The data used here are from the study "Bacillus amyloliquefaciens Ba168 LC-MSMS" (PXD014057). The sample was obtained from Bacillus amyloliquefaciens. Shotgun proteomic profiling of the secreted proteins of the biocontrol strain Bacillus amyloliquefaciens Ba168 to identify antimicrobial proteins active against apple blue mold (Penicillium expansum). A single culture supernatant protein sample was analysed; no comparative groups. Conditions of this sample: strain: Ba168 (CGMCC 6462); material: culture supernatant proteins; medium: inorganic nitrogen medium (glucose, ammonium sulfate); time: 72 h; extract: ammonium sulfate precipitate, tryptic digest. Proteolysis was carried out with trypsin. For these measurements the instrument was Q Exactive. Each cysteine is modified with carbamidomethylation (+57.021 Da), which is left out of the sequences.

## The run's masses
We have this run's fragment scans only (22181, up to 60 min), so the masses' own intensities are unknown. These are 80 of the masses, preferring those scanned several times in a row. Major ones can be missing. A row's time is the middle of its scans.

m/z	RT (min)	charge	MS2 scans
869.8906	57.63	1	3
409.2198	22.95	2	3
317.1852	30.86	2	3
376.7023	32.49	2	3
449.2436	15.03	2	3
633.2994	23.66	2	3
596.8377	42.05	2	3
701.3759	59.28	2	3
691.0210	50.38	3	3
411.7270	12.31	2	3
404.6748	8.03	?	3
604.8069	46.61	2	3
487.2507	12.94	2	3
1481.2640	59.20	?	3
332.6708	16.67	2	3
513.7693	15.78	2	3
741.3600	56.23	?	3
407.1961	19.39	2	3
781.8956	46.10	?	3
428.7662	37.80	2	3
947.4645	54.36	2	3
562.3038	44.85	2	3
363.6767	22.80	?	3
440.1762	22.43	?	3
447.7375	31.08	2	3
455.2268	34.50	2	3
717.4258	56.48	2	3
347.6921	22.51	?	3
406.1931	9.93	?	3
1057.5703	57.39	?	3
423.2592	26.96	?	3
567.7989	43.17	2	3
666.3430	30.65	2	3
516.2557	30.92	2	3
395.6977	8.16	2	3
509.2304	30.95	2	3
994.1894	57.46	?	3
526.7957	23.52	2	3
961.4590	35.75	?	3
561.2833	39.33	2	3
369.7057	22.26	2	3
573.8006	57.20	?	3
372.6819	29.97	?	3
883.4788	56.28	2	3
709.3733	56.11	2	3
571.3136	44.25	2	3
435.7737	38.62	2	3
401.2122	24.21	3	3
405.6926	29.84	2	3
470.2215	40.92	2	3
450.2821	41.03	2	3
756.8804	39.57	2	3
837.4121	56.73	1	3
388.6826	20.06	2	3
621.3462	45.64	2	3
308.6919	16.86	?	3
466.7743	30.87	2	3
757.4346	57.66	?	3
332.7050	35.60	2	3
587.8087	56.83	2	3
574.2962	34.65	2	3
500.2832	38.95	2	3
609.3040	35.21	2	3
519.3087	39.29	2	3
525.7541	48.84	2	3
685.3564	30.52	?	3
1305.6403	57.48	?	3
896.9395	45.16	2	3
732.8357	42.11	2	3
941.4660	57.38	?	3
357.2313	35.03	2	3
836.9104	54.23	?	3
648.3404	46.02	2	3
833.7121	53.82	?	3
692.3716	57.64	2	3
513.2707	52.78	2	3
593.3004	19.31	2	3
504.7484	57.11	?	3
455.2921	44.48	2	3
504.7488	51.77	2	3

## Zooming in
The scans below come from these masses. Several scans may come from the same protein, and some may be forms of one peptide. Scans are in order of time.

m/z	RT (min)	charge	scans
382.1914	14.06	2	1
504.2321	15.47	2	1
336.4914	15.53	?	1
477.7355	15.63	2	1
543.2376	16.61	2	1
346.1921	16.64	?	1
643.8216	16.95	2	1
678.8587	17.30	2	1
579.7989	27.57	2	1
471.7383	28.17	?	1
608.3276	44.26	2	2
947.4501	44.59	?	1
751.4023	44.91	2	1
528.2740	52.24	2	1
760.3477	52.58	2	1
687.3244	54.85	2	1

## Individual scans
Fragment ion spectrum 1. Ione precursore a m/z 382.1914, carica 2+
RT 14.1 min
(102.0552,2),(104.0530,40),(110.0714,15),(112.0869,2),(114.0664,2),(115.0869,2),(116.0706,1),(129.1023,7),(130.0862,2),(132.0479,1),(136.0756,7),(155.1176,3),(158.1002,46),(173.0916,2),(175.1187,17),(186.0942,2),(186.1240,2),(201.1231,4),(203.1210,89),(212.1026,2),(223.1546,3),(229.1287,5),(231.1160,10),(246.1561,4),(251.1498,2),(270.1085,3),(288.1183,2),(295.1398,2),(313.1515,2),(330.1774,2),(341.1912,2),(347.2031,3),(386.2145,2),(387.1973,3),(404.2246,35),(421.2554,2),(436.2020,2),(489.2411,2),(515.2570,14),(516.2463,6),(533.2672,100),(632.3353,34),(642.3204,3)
Shortlist:
- MVEGTAR, 99%
Protein: Large ribosomal subunit protein uL11 (rplK, A0AAP7N3W5)
What each peak is: 533.2672: y5+, 203.1210: a2+, 104.0530: imm M, 404.2246: y4+, 632.3353: y6+, 175.1187: y1+, 515.2570: y5-H2O+, 231.1160: b2+, 229.1287: y2-NH3+, 246.1561: y2+, 387.1973: y4-NH3+, 270.1085: internal-EGT-H2O, 347.2031: y3+, 102.0552: imm E, 386.2145: y4-H2O+, 330.1774: y3-NH3+, 112.0869: imm R-NH3, 173.0916: internal-TA, 288.1183: internal-EGT

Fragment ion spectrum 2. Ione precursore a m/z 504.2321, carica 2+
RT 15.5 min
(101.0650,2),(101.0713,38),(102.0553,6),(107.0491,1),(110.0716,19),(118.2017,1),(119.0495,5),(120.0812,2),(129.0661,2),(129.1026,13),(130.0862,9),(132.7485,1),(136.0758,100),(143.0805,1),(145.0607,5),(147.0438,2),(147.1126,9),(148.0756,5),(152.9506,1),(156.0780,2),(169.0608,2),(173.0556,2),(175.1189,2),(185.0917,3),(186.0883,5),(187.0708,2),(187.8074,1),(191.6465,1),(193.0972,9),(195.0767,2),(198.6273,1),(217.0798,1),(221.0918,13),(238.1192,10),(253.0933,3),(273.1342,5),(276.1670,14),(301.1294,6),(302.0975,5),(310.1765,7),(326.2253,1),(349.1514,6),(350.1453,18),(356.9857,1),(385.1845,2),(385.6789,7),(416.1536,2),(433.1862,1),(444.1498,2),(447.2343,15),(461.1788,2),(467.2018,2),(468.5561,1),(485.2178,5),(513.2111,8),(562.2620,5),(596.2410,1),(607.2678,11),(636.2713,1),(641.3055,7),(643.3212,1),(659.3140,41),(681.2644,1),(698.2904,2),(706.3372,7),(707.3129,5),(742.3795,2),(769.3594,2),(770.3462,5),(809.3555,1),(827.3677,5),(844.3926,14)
Shortlist:
- YGQPDHYK, 99%
Protein: Neutral metalloproteinase (A0A173FE45)
What each peak is: 136.0758: imm Y, 659.3140: y5+, 101.0713: imm Q, 110.0716: imm H, 350.1453: internal-PDH, 447.2343: y3+, 844.3926: y7+, 129.1026: y1-H2O+, 221.0918: b2+, 193.0972: a2+, 130.0862: y1-NH3+, 147.1126: y1+, 513.2111: internal-PDHY, 310.1765: y2+, 641.3055: y5-H2O+, 385.6789: y6-NH3++, 349.1514: b3+, 301.1294: internal-HY, 770.3462: y6-NH3+, 186.0883: internal-GQ, 562.2620: y4+, 827.3677: y7-NH3+, 273.1342: internal-HY-CO, 253.0933: internal-DH, 385.1845: y6-H2O++, 769.3594: y6-H2O+, 698.2904: b6+, 416.1536: internal-DHY, 681.2644: b6-NH3+

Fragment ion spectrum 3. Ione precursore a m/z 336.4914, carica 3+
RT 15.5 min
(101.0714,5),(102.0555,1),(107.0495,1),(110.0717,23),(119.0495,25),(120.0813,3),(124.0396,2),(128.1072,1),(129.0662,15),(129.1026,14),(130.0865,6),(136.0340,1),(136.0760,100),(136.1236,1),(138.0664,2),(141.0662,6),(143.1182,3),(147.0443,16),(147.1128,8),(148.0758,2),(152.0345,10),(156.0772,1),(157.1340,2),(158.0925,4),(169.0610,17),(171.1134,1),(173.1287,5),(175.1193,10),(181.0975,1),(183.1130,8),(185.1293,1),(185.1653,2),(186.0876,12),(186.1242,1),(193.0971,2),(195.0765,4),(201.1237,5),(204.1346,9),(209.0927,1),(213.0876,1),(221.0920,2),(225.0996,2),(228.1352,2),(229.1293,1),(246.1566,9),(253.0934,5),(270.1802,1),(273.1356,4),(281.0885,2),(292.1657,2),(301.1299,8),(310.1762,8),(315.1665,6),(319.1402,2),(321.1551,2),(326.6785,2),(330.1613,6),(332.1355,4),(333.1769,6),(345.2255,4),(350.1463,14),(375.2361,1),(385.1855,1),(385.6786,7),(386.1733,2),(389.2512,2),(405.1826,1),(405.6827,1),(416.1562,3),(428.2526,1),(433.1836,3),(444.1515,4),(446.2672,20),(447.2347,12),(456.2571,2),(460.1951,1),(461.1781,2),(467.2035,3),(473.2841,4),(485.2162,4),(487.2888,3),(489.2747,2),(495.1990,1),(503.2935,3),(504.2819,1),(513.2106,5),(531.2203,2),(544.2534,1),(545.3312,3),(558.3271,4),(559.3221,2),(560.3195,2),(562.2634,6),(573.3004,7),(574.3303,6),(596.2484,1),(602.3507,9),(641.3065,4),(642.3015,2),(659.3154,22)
Same neutral mass as scan 2, in a different charge state and at about the same time. Recurring here: that scan's b2+, y1+, y2+, y3+, y4+ and y5+.
Shortlist:
- YGQPDHYK, 99%
Protein: Neutral metalloproteinase (A0A173FE45)
What each peak is: 136.0760: imm Y, 110.0717: imm H, 659.3154: y5+, 129.1026: y1-H2O+, 350.1463: internal-PDH, 447.2347: y3+, 310.1762: y2+, 147.1128: y1+, 385.6786: y6-NH3++, 330.1613: y5++, 130.0865: y1-NH3+, 562.2634: y4+, 513.2106: internal-PDHY, 101.0714: imm Q, 641.3065: y5-H2O+, 416.1562: internal-DHY, 321.1551: a3+, 193.0971: a2+, 221.0920: b2+, 292.1657: y2-H2O+, 385.1855: y6-H2O++, 544.2534: y4-H2O+

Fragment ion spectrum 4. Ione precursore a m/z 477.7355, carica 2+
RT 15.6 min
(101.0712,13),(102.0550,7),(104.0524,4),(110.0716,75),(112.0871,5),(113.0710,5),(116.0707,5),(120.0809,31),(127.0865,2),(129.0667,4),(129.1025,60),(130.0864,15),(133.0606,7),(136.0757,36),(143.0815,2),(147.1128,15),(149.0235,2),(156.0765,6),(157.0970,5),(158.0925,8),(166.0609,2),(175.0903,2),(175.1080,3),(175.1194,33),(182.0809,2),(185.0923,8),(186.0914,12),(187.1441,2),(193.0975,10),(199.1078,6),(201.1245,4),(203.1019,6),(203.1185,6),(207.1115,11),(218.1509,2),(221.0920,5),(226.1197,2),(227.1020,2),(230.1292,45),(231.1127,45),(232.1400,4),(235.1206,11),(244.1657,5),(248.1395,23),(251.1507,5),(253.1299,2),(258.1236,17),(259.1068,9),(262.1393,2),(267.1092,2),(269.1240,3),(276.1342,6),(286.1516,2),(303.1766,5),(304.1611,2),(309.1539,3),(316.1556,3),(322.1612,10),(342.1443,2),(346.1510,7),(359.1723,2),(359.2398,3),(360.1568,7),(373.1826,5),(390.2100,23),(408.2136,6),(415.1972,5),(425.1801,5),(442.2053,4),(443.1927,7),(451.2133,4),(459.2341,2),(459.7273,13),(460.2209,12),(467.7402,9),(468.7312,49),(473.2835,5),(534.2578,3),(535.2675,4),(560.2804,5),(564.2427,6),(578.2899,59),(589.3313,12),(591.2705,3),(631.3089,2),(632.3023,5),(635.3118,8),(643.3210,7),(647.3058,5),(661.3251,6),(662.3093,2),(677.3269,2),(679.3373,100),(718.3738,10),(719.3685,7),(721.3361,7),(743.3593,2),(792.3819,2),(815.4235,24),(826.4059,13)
Shortlist:
- QFTTSSQR, 99%
Protein: Neutral metalloproteinase (A0A173FE45)
What each peak is: 679.3373: y6+, 578.2899: y5+, 468.7312: prec-H2O++, 175.1194: y1+, 120.0809: imm F, 390.2100: y3+, 248.1395: a2+, 258.1236: b2-H2O+, 826.4059: y7+, 101.0712: a1+, 460.2209: b4-H2O+, 259.1068: b2-NH3+, 158.0925: y1-NH3+, 360.1568: b3-NH3+, 661.3251: y6-H2O+, 276.1342: b2+, 560.2804: y5-H2O+, 112.0871: imm R-NH3, 303.1766: y2+, 373.1826: y3-NH3+, 359.1723: b3-H2O+, 662.3093: y6-NH3+, 459.2341: y4-H2O+, 286.1516: y2-NH3+

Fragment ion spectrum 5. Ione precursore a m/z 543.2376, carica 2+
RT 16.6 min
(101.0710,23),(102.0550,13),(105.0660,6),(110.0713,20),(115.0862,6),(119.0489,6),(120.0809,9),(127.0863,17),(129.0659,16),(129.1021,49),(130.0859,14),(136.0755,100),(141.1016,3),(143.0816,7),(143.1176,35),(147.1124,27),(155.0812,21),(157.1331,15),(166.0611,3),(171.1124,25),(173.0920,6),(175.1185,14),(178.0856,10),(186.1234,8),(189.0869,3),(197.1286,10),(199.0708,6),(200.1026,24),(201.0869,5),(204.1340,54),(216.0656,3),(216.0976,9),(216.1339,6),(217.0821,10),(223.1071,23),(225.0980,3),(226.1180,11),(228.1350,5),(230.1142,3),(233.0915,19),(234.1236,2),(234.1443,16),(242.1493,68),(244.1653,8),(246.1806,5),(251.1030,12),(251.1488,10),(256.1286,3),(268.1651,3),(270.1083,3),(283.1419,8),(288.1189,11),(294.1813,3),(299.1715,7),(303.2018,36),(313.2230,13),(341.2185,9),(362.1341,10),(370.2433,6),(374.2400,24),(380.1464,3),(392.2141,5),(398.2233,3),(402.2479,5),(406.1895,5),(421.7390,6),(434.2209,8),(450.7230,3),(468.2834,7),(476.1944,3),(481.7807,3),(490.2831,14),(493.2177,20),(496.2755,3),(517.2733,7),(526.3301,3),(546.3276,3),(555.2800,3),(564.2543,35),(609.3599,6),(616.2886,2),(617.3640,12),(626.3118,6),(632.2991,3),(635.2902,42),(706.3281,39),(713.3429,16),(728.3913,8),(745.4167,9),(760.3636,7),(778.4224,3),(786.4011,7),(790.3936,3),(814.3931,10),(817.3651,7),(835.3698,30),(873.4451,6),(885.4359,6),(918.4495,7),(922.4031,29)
Shortlist:
- YSEAAASCAR, 99%
Protein: Tetratricopeptide repeat protein (PV946_16635, A0AAP3YGX0)
What each peak is: 136.0755: imm Y, 635.2902: y6+, 706.3281: y7+, 564.2543: y5+, 835.3698: y8+, 922.4031: y9+, 223.1071: a2+, 493.2177: y4+, 233.0915: b2-H2O+, 175.1185: y1+, 102.0550: imm E, 251.1030: b2+, 288.1189: internal-SEA, 362.1341: b3-H2O+, 817.3651: y8-H2O+, 406.1895: y3+, 476.1944: y4-NH3+, 270.1083: internal-SEA-H2O, 380.1464: b3+, 230.1142: internal-AAS
Likely also present: GAAATSAYSASK (2+), giving 129.0659: b2+, 147.1124: y1+, 200.1026: b3+, 234.1443: y2+, 392.2141: y4+, 555.2800: y5+, 626.3118: y6+, 713.3429: y7+, 814.3931: y8+

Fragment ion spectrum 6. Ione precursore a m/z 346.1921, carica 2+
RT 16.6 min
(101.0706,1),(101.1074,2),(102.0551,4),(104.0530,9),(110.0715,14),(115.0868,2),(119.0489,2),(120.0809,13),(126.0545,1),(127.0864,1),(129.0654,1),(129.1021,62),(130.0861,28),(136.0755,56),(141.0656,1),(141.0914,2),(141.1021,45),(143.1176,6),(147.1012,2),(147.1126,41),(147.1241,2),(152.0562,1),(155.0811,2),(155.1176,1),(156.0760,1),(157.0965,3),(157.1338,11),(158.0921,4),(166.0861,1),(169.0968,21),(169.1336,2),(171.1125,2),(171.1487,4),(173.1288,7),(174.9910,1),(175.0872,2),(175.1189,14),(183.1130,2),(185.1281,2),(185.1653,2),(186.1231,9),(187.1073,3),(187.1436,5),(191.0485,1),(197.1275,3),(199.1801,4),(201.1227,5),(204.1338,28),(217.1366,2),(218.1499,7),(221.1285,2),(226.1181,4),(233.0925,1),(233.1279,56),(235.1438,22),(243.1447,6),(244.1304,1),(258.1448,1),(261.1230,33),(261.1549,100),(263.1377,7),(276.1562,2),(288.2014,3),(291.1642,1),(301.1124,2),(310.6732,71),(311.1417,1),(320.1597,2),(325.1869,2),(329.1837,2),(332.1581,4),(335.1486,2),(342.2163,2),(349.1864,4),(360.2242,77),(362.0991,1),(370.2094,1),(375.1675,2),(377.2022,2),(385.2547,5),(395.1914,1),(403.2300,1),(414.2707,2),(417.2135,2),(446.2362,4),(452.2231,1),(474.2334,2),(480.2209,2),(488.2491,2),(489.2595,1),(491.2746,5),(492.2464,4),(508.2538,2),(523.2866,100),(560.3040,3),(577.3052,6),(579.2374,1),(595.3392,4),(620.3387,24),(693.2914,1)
Shortlist:
- APYVGGK, 99%
Protein: Transglycosylase domain-containing protein (PV946_18410, A0AAP3YIC4)
What each peak is: 261.1549: y3+, 523.2866: y5+, 360.2242: y4+, 310.6732: y6++, 129.1021: y1-H2O+, 233.1279: internal-PY-CO, 136.0755: imm Y, 141.1021: a2+, 147.1126: y1+, 261.1230: internal-PY, 130.0861: y1-NH3+, 204.1338: y2+, 620.3387: y6+, 235.1438: internal-YV-CO, 169.0968: b2+, 186.1231: y2-H2O+, 263.1377: internal-YV, 243.1447: y3-H2O+, 332.1581: b3+, 157.0965: internal-VG, 187.1073: y2-NH3+, 474.2334: internal-PYVGG, 417.2135: internal-PYVG, 488.2491: b5+, 101.1074: imm K, 320.1597: internal-YVG, 244.1304: y3-NH3+

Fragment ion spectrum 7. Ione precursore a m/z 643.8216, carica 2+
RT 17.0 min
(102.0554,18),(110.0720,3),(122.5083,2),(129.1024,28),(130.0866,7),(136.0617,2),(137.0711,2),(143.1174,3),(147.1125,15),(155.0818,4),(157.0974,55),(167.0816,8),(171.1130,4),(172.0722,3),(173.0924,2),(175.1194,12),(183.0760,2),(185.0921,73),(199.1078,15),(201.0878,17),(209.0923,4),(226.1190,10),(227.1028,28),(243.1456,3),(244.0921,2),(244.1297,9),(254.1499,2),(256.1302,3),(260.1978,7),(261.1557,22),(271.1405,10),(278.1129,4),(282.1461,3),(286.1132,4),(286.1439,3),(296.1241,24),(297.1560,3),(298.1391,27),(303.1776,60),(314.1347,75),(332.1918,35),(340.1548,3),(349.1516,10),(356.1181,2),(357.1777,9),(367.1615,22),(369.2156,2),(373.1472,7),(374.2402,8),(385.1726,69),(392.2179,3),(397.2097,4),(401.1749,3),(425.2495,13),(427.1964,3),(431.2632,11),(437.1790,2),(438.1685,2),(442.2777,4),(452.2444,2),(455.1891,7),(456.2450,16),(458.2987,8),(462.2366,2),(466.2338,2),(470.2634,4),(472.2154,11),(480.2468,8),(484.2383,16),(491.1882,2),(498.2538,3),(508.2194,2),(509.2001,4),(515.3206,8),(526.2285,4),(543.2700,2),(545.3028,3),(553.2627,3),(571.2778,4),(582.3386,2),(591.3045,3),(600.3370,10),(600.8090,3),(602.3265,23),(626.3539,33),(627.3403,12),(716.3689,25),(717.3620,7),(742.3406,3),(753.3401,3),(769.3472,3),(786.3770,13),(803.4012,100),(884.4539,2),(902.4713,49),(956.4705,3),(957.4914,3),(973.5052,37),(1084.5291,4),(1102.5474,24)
Shortlist:
- SPEAVSNGNVANK, 99%
Protein: Neutral metalloproteinase (A0A173FE45)
What each peak is: 803.4012: y8+, 314.1347: b3+, 185.0921: b2+, 385.1726: b4+, 157.0974: a2+, 902.4713: y9+, 973.5052: y10+, 332.1918: y3+, 227.1028: internal-PE, 129.1024: y1-H2O+, 298.1391: internal-PEA, 716.3689: y7+, 296.1241: b3-H2O+, 1102.5474: y11+, 602.3265: y6+, 261.1557: y2+, 367.1615: b4-H2O+, 102.0554: imm E, 201.0878: internal-EA, 456.2450: a5+, 484.2383: b5+, 199.1078: internal-PE-CO, 147.1125: y1+, 786.3770: y8-NH3+, 431.2632: y4+, 271.1405: internal-GNV, 244.1297: y2-NH3+, 357.1777: a4+, 167.0816: b2-H2O+, 373.1472: internal-SNGN, 130.0866: y1-NH3+, 171.1130: internal-AV, 209.0923: internal-PE-H2O, 1084.5291: y11-H2O+, 571.2778: b6+, 286.1132: internal-NGN, 397.2097: internal-PEAV, 545.3028: y5+, 172.0722: internal-NG, 553.2627: b6-H2O+, 286.1439: a3+, 956.4705: y10-NH3+, 243.1456: y2-H2O+, 591.3045: y12-H2O++, 742.3406: b8+, 143.1174: internal-AV-CO, 543.2700: y11-NH3++, 884.4539: y9-H2O+, 173.0924: internal-EA-CO, 183.0760: internal-EA-H2O, 466.2338: b5-H2O+

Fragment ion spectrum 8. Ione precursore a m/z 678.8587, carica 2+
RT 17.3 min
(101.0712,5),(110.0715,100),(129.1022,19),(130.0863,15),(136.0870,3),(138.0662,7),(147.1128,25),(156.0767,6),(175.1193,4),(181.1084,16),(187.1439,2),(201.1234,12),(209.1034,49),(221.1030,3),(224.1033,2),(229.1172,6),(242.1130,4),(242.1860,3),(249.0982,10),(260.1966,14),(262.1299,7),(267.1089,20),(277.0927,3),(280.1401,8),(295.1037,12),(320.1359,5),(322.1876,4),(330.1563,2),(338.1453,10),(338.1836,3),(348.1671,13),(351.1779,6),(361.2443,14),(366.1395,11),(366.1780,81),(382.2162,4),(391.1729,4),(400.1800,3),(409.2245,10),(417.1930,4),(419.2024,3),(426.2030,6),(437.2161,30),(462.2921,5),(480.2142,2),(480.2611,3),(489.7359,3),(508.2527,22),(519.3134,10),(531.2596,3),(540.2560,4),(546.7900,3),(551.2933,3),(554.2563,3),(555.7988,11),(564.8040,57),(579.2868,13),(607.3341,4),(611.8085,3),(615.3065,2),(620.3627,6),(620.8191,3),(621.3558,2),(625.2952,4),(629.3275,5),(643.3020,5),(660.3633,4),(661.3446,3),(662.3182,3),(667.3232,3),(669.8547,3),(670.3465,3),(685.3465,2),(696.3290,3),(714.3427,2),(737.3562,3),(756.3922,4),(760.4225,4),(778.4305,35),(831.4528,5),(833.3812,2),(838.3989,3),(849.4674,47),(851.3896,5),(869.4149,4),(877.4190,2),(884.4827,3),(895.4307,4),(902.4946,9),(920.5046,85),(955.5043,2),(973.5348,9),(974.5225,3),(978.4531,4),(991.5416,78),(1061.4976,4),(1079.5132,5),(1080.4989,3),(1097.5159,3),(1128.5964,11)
Shortlist:
- VEHAAATGTGTTLK, 99%
Protein: Neutral metalloproteinase (A0A173FE45)
What each peak is: 110.0715: imm H, 920.5046: y10+, 366.1780: b3+, 991.5416: y11+, 564.8040: y12++, 209.1034: internal-HA, 849.4674: y9+, 778.4305: y8+, 437.2161: b4+, 147.1128: y1+, 508.2527: b5+, 267.1089: internal-EH, 129.1022: y1-H2O+, 181.1084: internal-HA-CO, 130.0863: y1-NH3+, 361.2443: y3+, 260.1966: y2+, 579.2868: b6+, 348.1671: b3-H2O+, 201.1234: a2+, 555.7988: y12-H2O++, 1128.5964: y12+, 519.3134: y5+, 338.1453: internal-EHA, 249.0982: internal-EH-H2O, 902.4946: y10-H2O+, 973.5348: y11-H2O+, 280.1401: internal-HAA, 620.3627: y6+, 351.1779: internal-HAAA, 229.1172: b2+, 629.3275: y13++, 831.4528: y9-H2O+, 1079.5132: b12-H2O+, 320.1359: internal-EHA-H2O, 462.2921: y4+, 540.2560: b12-H2O++, 760.4225: y8-H2O+, 660.3633: y7-NH3+, 895.4307: b10+, 978.4531: b11-H2O+, 620.8191: y13-NH3++, 838.3989: b9+, 974.5225: y11-NH3+, 737.3562: b8+, 1097.5159: b12+, 489.7359: b11-H2O++, 242.1860: y2-H2O+, 669.8547: prec-H2O++, 670.3465: prec-NH3++, 662.3182: b7-H2O+, 338.1836: a3+, 419.2024: b4-H2O+, 551.2933: a6+, 877.4190: b10-H2O+

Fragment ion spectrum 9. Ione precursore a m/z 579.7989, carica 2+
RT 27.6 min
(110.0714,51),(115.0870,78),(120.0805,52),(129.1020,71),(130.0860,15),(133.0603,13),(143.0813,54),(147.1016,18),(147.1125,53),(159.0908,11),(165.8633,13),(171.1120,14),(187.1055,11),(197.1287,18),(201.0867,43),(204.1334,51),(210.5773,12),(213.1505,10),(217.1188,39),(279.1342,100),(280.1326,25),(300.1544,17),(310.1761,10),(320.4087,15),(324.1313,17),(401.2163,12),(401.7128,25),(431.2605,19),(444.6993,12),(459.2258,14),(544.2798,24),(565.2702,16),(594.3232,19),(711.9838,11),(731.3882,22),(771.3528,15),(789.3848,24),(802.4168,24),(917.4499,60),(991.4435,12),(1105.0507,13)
Shortlist:
- AAVDAHYNLGK, 99%
Protein: Neutral metalloproteinase (A0A173FE45)
What each peak is: 115.0870: a2+, 129.1020: y1-H2O+, 917.4499: y8+, 143.0813: b2+, 147.1125: y1+, 110.0714: imm H, 204.1334: y2+, 401.7128: y7++, 544.2798: y10++, 802.4168: y7+, 731.3882: y6+, 431.2605: y4+, 594.3232: y5+, 324.1313: internal-DAH, 565.2702: b6+, 130.0860: y1-NH3+, 459.2258: y8++, 171.1120: internal-AV, 187.1055: y2-NH3+

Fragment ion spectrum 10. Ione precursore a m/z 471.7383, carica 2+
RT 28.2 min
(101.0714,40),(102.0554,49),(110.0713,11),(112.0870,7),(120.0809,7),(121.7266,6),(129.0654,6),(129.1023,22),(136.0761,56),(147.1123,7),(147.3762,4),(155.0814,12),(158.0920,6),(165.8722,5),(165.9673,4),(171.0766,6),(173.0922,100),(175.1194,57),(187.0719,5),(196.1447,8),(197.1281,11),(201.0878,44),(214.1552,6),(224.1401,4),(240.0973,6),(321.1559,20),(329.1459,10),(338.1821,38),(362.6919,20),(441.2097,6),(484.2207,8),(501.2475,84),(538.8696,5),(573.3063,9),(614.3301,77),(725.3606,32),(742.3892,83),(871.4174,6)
Shortlist:
- AEQIYYR, 99%
Protein: Neutral metalloproteinase (A0A173FE45)
What each peak is: 173.0922: a2+, 501.2475: y3+, 742.3892: y5+, 614.3301: y4+, 175.1194: y1+, 136.0761: imm Y, 102.0554: imm E, 201.0878: b2+, 101.0714: imm Q, 338.1821: y2+, 725.3606: y5-NH3+, 321.1559: y2-NH3+, 329.1459: b3+, 484.2207: y3-NH3+, 112.0870: imm R-NH3, 158.0920: y1-NH3+

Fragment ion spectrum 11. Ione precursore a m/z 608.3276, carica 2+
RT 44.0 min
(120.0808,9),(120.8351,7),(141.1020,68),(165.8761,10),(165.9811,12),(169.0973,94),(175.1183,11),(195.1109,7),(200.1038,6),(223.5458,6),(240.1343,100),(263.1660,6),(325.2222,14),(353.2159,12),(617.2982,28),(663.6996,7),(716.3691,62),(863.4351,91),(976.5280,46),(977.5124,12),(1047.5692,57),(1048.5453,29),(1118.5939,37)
Shortlist:
- PAALFVQEANR, 99%
Protein: HPr family phosphocarrier protein (PV946_05445, A0AAP4DHG2)
What each peak is: 240.1343: b3+, 169.0973: b2+, 863.4351: y7+, 141.1020: a2+, 716.3691: y6+, 1047.5692: y9+, 976.5280: y8+, 1118.5939: y10+, 617.2982: y5+, 325.2222: a4+, 353.2159: b4+, 175.1183: y1+, 120.0808: imm F

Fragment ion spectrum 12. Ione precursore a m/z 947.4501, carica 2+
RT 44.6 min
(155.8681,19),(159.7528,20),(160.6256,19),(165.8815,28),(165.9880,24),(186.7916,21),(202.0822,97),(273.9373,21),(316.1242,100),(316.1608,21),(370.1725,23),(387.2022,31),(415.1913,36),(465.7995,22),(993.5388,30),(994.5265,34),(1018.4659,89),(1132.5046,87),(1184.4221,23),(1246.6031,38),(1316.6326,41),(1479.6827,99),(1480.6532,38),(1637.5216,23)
Shortlist:
- SNNVYAINGELNNDASAK, 90%
Protein: Neutral metalloproteinase (A0A173FE45)
What each peak is: 316.1242: b3+, 1479.6827: y14+, 202.0822: b2+, 1018.4659: y10+, 1132.5046: y11+, 1316.6326: y13+, 415.1913: b4+

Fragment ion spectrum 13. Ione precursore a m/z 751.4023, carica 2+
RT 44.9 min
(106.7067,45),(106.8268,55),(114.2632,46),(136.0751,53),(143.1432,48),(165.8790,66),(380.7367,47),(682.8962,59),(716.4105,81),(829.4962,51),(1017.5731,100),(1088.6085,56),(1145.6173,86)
Shortlist:
- IDQGASTITQQLAR, 90%
Protein: Transglycosylase domain-containing protein (PV946_18410, A0AAP3YIC4)
What each peak is: 1017.5731: y9+, 1145.6173: y11+, 716.4105: y6+, 1088.6085: y10+, 829.4962: y7+

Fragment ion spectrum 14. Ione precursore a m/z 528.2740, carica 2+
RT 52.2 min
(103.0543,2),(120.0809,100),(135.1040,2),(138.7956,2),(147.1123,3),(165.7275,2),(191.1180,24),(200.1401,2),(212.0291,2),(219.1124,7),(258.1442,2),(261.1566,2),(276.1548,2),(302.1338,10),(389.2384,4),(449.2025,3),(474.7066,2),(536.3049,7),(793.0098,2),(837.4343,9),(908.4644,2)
Shortlist:
- FASDVFLEK, 99%
Protein: HPr family phosphocarrier protein (PV946_05445, A0AAP4DHG2)
What each peak is: 120.0809: imm F, 191.1180: a2+, 302.1338: internal-SDV, 837.4343: y7+, 536.3049: y4+, 219.1124: b2+, 389.2384: y3+, 449.2025: internal-SDVF, 147.1123: y1+, 276.1548: y2+, 908.4644: y8+, 258.1442: y2-H2O+, 261.1566: internal-FL

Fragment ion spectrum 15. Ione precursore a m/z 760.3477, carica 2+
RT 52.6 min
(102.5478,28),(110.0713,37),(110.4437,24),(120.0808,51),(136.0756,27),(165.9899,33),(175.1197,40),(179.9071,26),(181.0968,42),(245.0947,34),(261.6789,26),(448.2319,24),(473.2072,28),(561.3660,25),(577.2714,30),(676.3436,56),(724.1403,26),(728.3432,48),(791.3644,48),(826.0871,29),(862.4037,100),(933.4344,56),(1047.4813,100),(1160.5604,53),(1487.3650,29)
Shortlist:
- M[Oxidation]PDLNAADVEAAMR, 99%
Protein: Large ribosomal subunit protein uL11 (rplK, A0AAP7N3W5)
What each peak is: 862.4037: y8+, 1047.4813: y10+, 933.4344: y9+, 676.3436: y6+, 1160.5604: y11+, 728.3432: prec-CH4SO++, 791.3644: y7+, 181.0968: b2-CH4SO+, 175.1197: y1+, 245.0947: b2+, 577.2714: y5+, 473.2072: b4+, 448.2319: y4+

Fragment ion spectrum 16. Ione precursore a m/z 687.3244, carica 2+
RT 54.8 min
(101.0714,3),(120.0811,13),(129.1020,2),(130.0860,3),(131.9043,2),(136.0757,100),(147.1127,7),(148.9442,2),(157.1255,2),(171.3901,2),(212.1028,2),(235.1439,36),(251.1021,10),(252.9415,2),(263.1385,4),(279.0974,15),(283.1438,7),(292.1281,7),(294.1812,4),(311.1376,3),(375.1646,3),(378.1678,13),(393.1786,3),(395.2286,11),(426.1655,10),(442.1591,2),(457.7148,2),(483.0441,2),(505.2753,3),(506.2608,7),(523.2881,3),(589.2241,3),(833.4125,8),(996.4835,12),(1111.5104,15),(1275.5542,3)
Shortlist:
- VYDYFYQTFK, 99%
Protein: Neutral metalloproteinase (A0A173FE45)
What each peak is: 136.0757: imm Y, 235.1439: a2+, 1111.5104: y8+, 279.0974: internal-YD, 378.1678: b3+, 120.0811: imm F, 996.4835: y7+, 395.2286: y3+, 426.1655: internal-DYF, 251.1021: internal-YD-CO, 833.4125: y6+, 506.2608: y4-NH3+, 147.1127: y1+, 283.1438: internal-YF-CO, 292.1281: internal-YQ, 263.1385: b2+, 294.1812: y2+, 101.0714: imm Q, 311.1376: internal-YF, 505.2753: y4-H2O+, 375.1646: internal-YQT-H2O, 393.1786: internal-YQT, 523.2881: y4+, 130.0860: y1-NH3+, 129.1020: y1-H2O+, 442.1591: internal-YDY

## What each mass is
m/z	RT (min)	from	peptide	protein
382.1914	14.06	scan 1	MVEGTAR	rplK
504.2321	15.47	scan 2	YGQPDHYK	Neutral metalloproteinase (A0A173FE45)
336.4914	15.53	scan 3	YGQPDHYK	Neutral metalloproteinase (A0A173FE45)
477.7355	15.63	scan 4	QFTTSSQR	Neutral metalloproteinase (A0A173FE45)
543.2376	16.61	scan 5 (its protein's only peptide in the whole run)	YSEAAASCAR	Tetratricopeptide repeat protein (A0AAP3YGX0) (rests on one peptide)
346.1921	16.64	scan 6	APYVGGK	Transglycosylase domain-containing protein (A0AAP3YIC4)
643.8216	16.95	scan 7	SPEAVSNGNVANK	Neutral metalloproteinase (A0A173FE45)
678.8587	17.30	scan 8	VEHAAATGTGTTLK	Neutral metalloproteinase (A0A173FE45)
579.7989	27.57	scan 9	AAVDAHYNLGK	Neutral metalloproteinase (A0A173FE45)
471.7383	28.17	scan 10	AEQIYYR	Neutral metalloproteinase (A0A173FE45)
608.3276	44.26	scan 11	PAALFVQEANR	HPr family phosphocarrier protein (A0AAP4DHG2)
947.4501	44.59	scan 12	SNNVYAINGELNNDASAK	Neutral metalloproteinase (A0A173FE45)
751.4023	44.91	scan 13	IDQGASTITQQLAR	Transglycosylase domain-containing protein (A0AAP3YIC4)
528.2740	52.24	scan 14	FASDVFLEK	HPr family phosphocarrier protein (A0AAP4DHG2)
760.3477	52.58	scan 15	M[Oxidation]PDLNAADVEAAMR	rplK
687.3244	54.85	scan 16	VYDYFYQTFK	Neutral metalloproteinase (A0A173FE45)

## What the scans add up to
- Scans 1 and 15: 2 peptides of Large ribosomal subunit protein uL11 (rplK, A0AAP7N3W5). These scans cover residues 130-150 of its 158 residues.
- Scans 2, 3, 4, 7, 8, 9, 10, 12 and 16: 8 peptides of Neutral metalloproteinase (A0A173FE45). These scans cover residues 140-157, 180-192, 243-256, 307-335, 449-456 and 495-501 of its 545 residues.
- Scans 6 and 13: 2 peptides of Transglycosylase domain-containing protein (PV946_18410, A0AAP3YIC4). These scans cover residues 124-137 and 564-570 of its 624 residues.
- Scans 11 and 14: 2 peptides of HPr family phosphocarrier protein (PV946_05445, A0AAP4DHG2). These scans cover residues 18-37 of its 85 residues.